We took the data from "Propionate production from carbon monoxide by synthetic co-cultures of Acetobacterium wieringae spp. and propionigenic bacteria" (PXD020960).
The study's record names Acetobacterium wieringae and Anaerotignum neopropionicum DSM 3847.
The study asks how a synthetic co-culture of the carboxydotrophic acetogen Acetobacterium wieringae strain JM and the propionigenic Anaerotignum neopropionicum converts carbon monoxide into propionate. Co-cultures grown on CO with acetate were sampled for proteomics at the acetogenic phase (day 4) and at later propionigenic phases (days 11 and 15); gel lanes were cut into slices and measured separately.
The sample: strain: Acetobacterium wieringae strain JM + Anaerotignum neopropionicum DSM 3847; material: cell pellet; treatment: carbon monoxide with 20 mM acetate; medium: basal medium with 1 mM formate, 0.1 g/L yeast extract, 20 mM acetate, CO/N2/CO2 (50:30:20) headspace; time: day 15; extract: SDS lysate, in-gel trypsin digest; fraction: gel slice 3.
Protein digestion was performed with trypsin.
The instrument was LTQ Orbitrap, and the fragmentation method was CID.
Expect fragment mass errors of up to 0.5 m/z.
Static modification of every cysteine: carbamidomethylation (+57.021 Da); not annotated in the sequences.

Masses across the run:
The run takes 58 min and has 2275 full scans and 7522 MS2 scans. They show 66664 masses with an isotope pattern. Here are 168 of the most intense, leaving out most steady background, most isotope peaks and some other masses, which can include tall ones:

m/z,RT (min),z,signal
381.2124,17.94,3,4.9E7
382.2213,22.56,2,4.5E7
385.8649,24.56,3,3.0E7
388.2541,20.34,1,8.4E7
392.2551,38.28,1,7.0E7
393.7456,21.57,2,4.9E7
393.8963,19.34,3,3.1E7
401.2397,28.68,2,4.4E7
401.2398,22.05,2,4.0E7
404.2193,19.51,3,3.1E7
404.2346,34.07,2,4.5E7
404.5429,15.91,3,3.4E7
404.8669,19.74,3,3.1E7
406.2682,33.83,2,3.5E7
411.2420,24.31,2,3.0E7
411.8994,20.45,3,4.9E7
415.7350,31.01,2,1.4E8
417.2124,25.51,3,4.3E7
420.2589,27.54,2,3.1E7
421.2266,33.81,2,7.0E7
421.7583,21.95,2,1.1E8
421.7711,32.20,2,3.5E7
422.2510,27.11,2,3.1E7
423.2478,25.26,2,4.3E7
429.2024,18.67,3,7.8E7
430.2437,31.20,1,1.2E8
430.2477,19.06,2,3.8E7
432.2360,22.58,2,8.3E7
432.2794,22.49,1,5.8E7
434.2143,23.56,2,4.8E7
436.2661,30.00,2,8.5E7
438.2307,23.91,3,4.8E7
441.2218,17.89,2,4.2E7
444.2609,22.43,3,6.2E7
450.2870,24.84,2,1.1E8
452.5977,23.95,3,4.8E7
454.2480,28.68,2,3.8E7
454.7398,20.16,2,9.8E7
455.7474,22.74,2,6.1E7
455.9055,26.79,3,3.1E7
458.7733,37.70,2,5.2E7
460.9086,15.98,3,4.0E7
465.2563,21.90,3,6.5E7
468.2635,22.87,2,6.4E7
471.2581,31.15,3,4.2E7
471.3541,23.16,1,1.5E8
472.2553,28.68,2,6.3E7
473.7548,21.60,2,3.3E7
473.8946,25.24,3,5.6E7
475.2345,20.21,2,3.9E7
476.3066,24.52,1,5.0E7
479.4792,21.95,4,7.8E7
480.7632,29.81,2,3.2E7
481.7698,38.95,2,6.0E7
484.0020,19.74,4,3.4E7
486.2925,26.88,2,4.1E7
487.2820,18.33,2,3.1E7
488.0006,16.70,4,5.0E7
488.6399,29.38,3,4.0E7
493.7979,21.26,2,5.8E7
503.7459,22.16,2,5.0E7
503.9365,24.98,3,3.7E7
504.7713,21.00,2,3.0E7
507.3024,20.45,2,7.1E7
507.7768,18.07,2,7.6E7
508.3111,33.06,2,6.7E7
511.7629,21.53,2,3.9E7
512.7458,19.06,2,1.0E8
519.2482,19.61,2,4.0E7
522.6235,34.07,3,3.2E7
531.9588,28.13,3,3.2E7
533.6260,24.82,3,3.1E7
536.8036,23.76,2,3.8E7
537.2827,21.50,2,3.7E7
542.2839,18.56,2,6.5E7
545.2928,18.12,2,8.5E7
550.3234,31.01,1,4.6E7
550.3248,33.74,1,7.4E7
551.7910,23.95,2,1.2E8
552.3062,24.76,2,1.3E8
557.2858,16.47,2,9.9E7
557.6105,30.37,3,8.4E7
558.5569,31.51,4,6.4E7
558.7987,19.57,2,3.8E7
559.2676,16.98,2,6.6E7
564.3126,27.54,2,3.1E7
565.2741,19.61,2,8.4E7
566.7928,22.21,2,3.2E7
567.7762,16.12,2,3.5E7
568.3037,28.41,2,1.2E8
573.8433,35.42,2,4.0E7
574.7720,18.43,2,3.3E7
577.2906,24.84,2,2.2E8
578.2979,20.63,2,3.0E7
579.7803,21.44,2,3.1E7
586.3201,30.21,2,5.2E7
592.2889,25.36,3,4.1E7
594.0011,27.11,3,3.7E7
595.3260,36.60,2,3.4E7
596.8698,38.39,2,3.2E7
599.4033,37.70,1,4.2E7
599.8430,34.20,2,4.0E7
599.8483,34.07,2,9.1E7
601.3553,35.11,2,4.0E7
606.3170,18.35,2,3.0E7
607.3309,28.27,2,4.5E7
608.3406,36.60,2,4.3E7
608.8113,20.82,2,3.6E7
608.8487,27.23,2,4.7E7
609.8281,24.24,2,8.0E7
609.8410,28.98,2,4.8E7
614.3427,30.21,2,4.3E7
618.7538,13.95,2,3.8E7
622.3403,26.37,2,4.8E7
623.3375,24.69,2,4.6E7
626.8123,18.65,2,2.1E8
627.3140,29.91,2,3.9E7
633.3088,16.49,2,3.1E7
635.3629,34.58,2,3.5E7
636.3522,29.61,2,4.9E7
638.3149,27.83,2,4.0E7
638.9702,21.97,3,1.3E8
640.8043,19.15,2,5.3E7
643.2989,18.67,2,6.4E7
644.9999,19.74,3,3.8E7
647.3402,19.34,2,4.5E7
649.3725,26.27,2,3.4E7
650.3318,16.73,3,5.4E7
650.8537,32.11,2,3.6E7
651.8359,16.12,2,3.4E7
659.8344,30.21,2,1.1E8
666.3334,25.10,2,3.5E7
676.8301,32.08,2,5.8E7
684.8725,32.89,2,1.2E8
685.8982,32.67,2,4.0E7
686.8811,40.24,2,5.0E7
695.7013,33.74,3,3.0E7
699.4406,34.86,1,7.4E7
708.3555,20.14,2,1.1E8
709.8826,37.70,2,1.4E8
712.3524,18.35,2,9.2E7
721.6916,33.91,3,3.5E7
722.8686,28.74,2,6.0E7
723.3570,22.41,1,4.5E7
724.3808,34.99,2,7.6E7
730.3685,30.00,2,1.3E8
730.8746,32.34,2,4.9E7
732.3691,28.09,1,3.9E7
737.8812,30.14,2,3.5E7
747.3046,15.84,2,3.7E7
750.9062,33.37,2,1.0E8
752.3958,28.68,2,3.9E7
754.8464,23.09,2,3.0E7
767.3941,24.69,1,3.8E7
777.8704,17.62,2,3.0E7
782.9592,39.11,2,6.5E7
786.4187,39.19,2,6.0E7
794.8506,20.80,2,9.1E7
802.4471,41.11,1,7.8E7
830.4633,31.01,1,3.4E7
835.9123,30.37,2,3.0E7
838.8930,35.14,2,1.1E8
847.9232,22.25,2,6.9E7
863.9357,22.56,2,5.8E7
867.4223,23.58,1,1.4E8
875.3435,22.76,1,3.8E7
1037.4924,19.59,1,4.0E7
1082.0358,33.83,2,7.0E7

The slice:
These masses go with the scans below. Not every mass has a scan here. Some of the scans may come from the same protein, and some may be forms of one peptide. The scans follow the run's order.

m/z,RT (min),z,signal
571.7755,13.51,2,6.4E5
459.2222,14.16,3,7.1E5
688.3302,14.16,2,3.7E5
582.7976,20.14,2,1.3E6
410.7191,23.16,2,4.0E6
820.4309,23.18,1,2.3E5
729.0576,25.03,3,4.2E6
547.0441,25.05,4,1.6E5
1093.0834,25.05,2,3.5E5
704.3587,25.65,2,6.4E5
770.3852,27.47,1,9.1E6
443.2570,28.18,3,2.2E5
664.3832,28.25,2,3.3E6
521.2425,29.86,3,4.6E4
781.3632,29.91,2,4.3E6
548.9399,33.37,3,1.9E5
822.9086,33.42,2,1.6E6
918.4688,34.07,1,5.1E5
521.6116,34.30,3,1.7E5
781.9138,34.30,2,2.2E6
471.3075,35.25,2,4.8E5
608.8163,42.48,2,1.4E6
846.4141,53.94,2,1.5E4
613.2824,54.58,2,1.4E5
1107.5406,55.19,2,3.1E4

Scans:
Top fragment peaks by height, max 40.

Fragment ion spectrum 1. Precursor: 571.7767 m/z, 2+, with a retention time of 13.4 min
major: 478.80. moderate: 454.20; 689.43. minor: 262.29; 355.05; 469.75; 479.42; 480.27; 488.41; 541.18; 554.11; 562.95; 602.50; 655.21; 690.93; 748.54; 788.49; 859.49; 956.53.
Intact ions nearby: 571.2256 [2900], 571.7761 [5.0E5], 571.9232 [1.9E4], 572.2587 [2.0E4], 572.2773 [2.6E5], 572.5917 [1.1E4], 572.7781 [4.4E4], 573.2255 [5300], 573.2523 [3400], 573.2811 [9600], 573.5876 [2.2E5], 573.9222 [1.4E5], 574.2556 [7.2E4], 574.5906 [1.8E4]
Possible identities:
* GEPAVSNPESR 0.99
Protein: Septum site-determining protein MinD (minD, A0A136WHX9, Anaerotignum neopropionicum)
Peak assignments: y2 at 262.29 | b5 at 454.20 | y9^2+ at 478.80 | y4 at 488.41 | b6 at 541.18 | p-H2O^2+ at 562.95 | y5 at 602.50 | b7 at 655.21 | y6 at 689.43 | y7 at 788.49 | y9 at 956.53

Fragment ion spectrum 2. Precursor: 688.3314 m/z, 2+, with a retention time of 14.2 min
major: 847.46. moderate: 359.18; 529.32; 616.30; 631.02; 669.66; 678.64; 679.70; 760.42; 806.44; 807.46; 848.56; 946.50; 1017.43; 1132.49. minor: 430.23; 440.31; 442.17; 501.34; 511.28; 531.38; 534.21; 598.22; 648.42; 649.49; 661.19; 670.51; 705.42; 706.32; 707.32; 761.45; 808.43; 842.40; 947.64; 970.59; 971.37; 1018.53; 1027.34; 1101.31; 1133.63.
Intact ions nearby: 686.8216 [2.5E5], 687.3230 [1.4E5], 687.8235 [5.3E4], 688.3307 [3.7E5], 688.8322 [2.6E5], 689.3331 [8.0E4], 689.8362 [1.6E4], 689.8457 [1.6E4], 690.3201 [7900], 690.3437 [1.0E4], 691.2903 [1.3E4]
Possible identities:
* DKDAVSPEQMQK 0.99
Protein: Septum site-determining protein MinD (minD, A0A136WHX9, Anaerotignum neopropionicum)
Peak assignments: b3 at 359.18 | b4 at 430.23 | a5 at 501.34 | b5-H2O at 511.28 | b5 at 529.32 | y4 at 534.21 | b6-H2O at 598.22 | b6 at 616.30 | y11^2+ at 631.02 | p-H2O^2+ at 679.70 | y6 at 760.42 | y6 M+1 at 761.45 | b8 at 842.40 | y7 at 847.46 | y7 M+1 at 848.56 | y8 at 946.50 | y8 M+1 at 947.64 | b9 at 970.59 | y9 at 1017.43 | y9 M+1 at 1018.53 | y10 at 1132.49 | y10 M+1 at 1133.63

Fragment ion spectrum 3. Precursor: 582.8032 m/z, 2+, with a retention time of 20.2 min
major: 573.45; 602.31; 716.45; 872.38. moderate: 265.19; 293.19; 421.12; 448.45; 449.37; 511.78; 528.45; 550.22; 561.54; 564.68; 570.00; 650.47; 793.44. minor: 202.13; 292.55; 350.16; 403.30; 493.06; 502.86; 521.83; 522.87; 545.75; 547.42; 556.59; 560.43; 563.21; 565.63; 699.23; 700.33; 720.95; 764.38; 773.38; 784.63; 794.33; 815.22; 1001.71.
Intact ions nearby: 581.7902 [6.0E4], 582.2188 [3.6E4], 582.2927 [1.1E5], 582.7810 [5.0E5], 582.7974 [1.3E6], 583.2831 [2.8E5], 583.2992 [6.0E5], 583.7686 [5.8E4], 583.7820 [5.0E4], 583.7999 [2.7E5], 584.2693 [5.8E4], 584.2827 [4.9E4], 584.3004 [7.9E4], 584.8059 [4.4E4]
Possible identities:
* YEGVNPTGSIK 0.99
Protein: cysteine synthase (cysK_1, A0A1F2PKQ1, Acetobacterium wieringae)
Peak assignments: a2 at 265.19 | b2 at 293.19 | b3 at 350.16 | a4 at 421.12 | b4 at 449.37 | b5 at 563.21 | p-H2O^2+ at 573.45 | y6 at 602.31 | y7 at 716.45 | y9 at 872.38

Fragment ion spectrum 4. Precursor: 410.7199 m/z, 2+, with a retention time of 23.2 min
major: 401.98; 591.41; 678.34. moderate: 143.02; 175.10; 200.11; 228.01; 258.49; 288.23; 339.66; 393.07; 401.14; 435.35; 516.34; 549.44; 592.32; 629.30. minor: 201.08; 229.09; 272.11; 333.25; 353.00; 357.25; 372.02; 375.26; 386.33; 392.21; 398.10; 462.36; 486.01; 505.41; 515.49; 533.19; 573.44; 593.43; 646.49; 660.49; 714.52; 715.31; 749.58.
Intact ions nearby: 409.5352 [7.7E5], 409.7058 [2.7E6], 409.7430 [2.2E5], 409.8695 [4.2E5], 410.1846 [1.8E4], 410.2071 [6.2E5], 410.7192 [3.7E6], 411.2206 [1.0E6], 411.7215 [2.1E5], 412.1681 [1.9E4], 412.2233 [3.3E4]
Possible identities:
* AAENFLR 0.99
Protein: RNA-binding protein KhpB (khpB, A0A136WID1, Anaerotignum neopropionicum)
Peak assignments: b2 at 143.02 | y1 at 175.10 | b3 at 272.11 | y2 at 288.23 | y5^2+ at 339.66 | y6^2+ at 375.26 | p-H2O^2+ at 401.98 | y3 at 435.35 | b5 at 533.19 | y4 at 549.44 | b6-NH3 at 629.30 | y5-H2O at 660.49 | y5 at 678.34

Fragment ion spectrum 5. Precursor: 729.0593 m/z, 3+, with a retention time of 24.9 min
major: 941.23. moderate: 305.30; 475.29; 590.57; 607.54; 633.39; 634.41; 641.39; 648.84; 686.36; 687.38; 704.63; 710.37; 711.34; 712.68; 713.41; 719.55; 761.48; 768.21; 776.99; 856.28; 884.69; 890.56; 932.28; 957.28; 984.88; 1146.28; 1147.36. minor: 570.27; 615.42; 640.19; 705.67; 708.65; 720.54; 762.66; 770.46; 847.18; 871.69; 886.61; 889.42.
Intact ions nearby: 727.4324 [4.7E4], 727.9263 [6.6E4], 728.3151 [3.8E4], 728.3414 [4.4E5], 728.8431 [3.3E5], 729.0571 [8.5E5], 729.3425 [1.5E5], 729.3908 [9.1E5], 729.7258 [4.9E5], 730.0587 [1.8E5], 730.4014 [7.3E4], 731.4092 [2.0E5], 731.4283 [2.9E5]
Possible identities:
* LREQEANGISVVGAGAGTGISAK 0.90
Protein: Phosphoenolpyruvate hydrolase family protein (ACWI_08350, A0A1F2PK07, Acetobacterium wieringae)
Peak assignments: y3 at 305.30 | y5 at 475.29 | b11-H2O^2+ at 590.57 | y7-H2O at 615.42 | y7 at 633.39 | b12^2+ at 648.84 | y8-H2O at 686.36 | y8 or b14-NH3^2+ at 704.63 | b6-NH3 at 710.37 | y9 at 761.48 | b16-H2O^2+ at 768.21 | b16^2+ at 776.99 | b18-H2O^2+ at 847.18 | b18^2+ at 856.28 | b19^2+ at 884.69 | y11 at 889.42 | b20-H2O^2+ at 932.28 | b20^2+ at 941.23 | b21^2+ at 984.88

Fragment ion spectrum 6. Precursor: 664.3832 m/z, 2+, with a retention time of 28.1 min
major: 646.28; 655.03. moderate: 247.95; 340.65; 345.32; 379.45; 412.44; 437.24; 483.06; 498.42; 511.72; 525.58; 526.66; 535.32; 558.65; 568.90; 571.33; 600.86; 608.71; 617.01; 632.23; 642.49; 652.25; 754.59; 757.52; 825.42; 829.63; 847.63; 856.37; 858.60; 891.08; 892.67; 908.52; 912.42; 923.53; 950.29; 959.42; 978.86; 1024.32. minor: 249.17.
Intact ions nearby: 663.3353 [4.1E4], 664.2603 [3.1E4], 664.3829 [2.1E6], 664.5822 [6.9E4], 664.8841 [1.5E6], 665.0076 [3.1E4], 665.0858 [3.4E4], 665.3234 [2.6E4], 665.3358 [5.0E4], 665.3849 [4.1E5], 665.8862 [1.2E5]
Possible identities:
* GIVVTTPEVSAVR 0.90
Protein: Septum site-determining protein MinD (minD, A0A136WHX9, Anaerotignum neopropionicum)
Peak assignments: y3 at 345.32 | y7^2+ at 379.45 | b6 at 571.33 | y6-H2O at 642.49 | p-H2O^2+ at 655.03 | y7 at 757.52 | y8 at 858.60 | y9 at 959.42

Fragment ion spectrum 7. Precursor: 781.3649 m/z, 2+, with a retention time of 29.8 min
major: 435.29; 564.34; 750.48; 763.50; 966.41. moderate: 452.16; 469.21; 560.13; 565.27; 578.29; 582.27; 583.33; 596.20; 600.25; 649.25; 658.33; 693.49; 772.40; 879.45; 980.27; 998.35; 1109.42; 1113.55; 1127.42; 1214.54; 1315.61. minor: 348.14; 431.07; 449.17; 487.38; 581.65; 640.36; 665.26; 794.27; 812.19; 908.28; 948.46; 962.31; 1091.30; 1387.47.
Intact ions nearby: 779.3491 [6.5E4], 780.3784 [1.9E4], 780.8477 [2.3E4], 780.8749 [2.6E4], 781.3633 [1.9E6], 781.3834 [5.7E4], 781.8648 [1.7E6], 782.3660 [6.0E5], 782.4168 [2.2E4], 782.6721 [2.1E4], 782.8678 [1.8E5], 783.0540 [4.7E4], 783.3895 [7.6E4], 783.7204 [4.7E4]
Possible identities:
* FVTTFSEGEEPYR 0.99
Protein: RNA-binding protein KhpB (khpB, A0A136WID1, Anaerotignum neopropionicum)
Peak assignments: b3 at 348.14 | y3 at 435.29 | b4 at 449.17 | y4 at 564.34 | y4 M+1 at 565.27 | b5-H2O at 578.29 | b5 at 596.20 | y11-H2O^2+ at 649.25 | y11^2+ at 658.33 | b6-H2O at 665.26 | y5 at 693.49 | y6 at 750.48 | p-H2O^2+ at 772.40 | b7-H2O at 794.27 | y7 at 879.45 | y8-H2O at 948.46 | y8 at 966.41 | b9 at 998.35 | b10-H2O at 1109.42 | y9 at 1113.55 | b10 at 1127.42 | y10 at 1214.54 | y11 at 1315.61

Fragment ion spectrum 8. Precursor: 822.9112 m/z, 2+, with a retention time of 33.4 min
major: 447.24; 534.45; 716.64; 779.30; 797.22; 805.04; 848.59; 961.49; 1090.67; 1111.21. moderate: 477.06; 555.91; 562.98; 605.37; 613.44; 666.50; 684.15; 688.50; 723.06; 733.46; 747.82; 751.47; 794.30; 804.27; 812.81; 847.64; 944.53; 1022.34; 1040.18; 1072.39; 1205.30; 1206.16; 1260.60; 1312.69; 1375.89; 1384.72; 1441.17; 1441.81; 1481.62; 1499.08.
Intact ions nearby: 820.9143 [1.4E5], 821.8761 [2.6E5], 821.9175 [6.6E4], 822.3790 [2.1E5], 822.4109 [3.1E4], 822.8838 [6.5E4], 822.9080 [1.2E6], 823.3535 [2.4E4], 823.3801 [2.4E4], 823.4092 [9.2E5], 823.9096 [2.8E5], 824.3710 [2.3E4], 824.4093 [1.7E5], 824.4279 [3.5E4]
Possible identities:
* GLVDGLELDQASNEGK 0.99
Protein: Transcriptional regulator (ACWI_11720, A0A1F2PIU8, Acetobacterium wieringae)
Peak assignments: y4 at 447.24 | y5 at 534.45 | y6 at 605.37 | b7-H2O at 666.50 | b7 at 684.15 | y13^2+ at 688.50 | y7 at 733.46 | y8 at 848.59 | y9-NH3 at 944.53 | y9 at 961.49 | y10 at 1090.67 | y12 at 1260.60 | b13 at 1312.69 | y13 at 1375.89 | b14 at 1441.81 | b15-NH3 at 1481.62

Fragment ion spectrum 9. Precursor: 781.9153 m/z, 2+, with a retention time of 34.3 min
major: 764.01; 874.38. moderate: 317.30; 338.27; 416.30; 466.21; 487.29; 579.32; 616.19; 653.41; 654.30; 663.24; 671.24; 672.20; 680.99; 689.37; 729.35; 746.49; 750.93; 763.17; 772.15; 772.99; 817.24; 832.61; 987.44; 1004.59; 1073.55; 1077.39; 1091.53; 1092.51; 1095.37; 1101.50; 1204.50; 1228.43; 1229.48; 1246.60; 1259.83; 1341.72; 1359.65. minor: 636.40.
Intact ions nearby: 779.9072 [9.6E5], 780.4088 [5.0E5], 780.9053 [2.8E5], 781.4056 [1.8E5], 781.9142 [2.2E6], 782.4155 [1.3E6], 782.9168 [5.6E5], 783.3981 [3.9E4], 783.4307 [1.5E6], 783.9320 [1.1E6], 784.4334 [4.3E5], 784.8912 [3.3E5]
Possible identities:
* TTTSANLGCGLAVLGK 0.99
Protein: Septum site-determining protein MinD (minD, A0A136WHX9, Anaerotignum neopropionicum)
Peak assignments: y3 at 317.30 | y4 at 416.30 | y5 at 487.29 | b7-H2O at 671.24 | b7-NH3 at 672.20 | y14^2+ at 680.99 | b7 at 689.37 | b8-NH3 at 729.35 | b8 at 746.49 | y8 at 817.24 | y9 at 874.38 | y10 at 987.44 | y11 at 1101.50 | b13-H2O at 1228.43 | b13-H2O M+1 at 1229.48 | b13 at 1246.60 | y13 at 1259.83 | b14-H2O at 1341.72 | b14 at 1359.65

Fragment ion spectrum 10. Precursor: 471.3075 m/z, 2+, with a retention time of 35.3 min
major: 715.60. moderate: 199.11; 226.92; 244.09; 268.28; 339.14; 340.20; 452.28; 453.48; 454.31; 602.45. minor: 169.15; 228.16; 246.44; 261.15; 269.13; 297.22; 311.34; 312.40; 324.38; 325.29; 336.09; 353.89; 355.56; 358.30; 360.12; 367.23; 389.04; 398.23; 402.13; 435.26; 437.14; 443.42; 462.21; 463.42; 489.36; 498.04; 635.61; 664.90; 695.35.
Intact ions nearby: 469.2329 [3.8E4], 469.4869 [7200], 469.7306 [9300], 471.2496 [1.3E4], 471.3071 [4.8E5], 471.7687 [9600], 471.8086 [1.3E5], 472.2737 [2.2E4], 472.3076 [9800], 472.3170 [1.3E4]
Possible identities:
* LILLQDVK 0.70
Protein: Large ribosomal subunit protein bL9 (rplI, A0A136WBW9, Anaerotignum neopropionicum), if the peptide is right
Peak assignments: a2 at 199.11 | b2 at 226.92 | y2 at 246.44 | b3 at 340.20 | y6^2+ at 358.30 | b4 at 453.48 | y4 at 489.36 | y5 at 602.45 | y6 at 715.60

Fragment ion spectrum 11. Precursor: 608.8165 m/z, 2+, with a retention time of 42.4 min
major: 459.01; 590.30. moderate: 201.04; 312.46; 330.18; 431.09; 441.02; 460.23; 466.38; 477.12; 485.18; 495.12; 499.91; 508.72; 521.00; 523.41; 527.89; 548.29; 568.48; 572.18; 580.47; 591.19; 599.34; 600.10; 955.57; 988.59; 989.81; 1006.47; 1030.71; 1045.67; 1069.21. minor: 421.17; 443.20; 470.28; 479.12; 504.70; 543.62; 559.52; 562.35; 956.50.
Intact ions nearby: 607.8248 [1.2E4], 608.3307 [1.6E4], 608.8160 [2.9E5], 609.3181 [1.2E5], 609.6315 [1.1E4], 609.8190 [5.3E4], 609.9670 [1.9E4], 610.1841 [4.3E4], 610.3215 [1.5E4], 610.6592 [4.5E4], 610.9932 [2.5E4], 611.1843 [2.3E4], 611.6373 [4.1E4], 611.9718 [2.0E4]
Possible identities:
* LIHSEGVGYNK 0.35
Protein: GyaR protein (LNN31_07215, A0ABY6HL28, Acetobacterium wieringae), if the peptide is right
Peak assignments: y5 or b5 at 580.47 | p-H2O^2+ at 600.10

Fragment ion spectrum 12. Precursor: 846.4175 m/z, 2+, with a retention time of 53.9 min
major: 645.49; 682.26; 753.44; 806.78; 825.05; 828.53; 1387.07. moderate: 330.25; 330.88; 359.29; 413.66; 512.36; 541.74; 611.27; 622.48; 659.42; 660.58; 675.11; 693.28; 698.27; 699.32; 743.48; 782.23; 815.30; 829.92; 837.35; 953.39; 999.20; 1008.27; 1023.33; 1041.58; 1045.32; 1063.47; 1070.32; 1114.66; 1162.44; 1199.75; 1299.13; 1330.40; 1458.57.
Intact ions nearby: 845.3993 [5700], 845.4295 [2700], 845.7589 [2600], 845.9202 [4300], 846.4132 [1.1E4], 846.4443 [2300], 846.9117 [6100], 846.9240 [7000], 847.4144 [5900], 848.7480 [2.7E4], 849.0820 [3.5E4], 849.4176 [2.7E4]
Possible identities:
* SIEEAVDAALAEMGASK 0.99
Protein: RNA-binding protein KhpB (khpB, A0A136WID1, Anaerotignum neopropionicum)
Peak assignments: b3 at 330.25 | b5-H2O at 512.36 | b6-H2O at 611.27 | y6 at 622.48 | y7-H2O at 675.11 | y14^2+ at 682.26 | y7 at 693.28 | b8 at 815.30 | p-H2O^2+ at 837.35 | y11 at 1063.47 | b11 at 1070.32 | y12 at 1162.44 | b12 at 1199.75 | b13 at 1330.40 | b15 at 1458.57

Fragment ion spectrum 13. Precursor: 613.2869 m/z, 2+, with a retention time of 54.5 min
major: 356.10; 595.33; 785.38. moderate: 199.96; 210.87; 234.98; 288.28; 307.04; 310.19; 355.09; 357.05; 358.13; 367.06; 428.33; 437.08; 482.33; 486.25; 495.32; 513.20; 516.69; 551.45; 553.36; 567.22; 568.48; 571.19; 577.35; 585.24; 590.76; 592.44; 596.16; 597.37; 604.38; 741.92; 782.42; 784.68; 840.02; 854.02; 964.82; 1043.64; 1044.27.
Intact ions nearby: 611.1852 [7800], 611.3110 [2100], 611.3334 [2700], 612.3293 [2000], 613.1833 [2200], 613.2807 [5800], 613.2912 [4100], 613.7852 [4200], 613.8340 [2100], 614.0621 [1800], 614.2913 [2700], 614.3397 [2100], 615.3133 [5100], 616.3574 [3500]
Possible identities:
* FMYAKGSMYK 0.30
Protein: Fructose-1,6-bisphosphatase class 3 (fbp, A0A1F2PKD9, Acetobacterium wieringae), if the peptide is right
Peak assignments: y2 at 310.19 | b4-H2O at 495.32 | b4 at 513.20 | y5-H2O at 567.22 | y5 at 585.24 | p-H2O^2+ at 604.38 | b7 at 785.38

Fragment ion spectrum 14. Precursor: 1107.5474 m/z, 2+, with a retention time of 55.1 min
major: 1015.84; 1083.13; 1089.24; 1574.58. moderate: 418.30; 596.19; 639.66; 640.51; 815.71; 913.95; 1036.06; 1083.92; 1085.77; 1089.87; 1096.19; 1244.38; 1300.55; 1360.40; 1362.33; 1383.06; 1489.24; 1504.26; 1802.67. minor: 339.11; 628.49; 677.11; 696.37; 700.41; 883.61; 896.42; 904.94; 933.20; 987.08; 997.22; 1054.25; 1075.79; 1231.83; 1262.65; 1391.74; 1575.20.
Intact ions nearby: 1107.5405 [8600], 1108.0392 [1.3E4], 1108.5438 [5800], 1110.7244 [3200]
Possible identities:
* IIGQEVPIM[+15.9949]SFEEEPVSFF 0.40
Protein: Septum site-determining protein MinD (minD, A0A136WHX9, Anaerotignum neopropionicum), if the peptide is right
Peak assignments: y5 at 596.19 | b6 at 640.51 | b9 at 997.22 | b12 at 1360.40 | y13 at 1574.58 | y15 at 1802.67

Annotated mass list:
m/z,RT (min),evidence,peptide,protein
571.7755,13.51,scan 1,GEPAVSNPESR,minD
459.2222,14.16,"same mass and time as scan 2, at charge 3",DKDAVSPEQMQK,minD
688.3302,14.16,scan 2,DKDAVSPEQMQK,minD
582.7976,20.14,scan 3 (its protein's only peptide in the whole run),YEGVNPTGSIK,cysteine synthase (A0A1F2PKQ1) (rests on one peptide)
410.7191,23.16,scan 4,AAENFLR,khpB
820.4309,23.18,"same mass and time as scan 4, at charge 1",AAENFLR,khpB
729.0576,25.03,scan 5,LREQEANGISVVGAGAGTGISAK,Phosphoenolpyruvate hydrolase family protein (A0A1F2PK07)
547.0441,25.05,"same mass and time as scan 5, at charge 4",LREQEANGISVVGAGAGTGISAK,Phosphoenolpyruvate hydrolase family protein (A0A1F2PK07)
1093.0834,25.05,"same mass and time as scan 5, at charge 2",LREQEANGISVVGAGAGTGISAK,Phosphoenolpyruvate hydrolase family protein (A0A1F2PK07)
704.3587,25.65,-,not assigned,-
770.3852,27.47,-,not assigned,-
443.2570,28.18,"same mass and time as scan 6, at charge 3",GIVVTTPEVSAVR,minD
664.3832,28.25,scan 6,GIVVTTPEVSAVR,minD
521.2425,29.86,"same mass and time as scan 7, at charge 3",FVTTFSEGEEPYR,khpB
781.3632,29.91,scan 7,FVTTFSEGEEPYR,khpB
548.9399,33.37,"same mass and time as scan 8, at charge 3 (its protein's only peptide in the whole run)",GLVDGLELDQASNEGK,Transcriptional regulator (A0A1F2PIU8) (rests on one peptide)
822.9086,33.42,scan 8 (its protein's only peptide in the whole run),GLVDGLELDQASNEGK,Transcriptional regulator (A0A1F2PIU8) (rests on one peptide)
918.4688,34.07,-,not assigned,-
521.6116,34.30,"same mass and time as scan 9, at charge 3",TTTSANLGCGLAVLGK,minD
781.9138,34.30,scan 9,TTTSANLGCGLAVLGK,minD
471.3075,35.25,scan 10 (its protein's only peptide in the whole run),LILLQDVK (uncertain),"rplI, if the peptide is right (rests on one peptide)"
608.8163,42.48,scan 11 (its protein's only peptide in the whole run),LIHSEGVGYNK (only a guess),"GyaR protein (A0ABY6HL28), if the peptide is right (rests on one peptide)"
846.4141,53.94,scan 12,SIEEAVDAALAEMGASK,khpB
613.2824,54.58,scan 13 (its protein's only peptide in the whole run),FMYAKGSMYK (only a guess),"fbp, if the peptide is right (rests on one peptide)"
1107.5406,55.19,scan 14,IIGQEVPIM[+15.9949]SFEEEPVSFF (only a guess),"minD, if the peptide is right"

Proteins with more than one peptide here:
- Scans 1, 2, 6 and 9: 4 peptides of Septum site-determining protein MinD (minD, A0A136WHX9, Anaerotignum neopropionicum). These scans cover residues 17-32, 93-104, 139-151 and 216-226 of its 265 residues. Scan 14 may belong here too.
- Scans 4, 7 and 12: 3 peptides of RNA-binding protein KhpB (khpB, A0A136WID1, Anaerotignum neopropionicum). These scans cover residues 10-26, 63-69 and 186-198 of its 205 residues.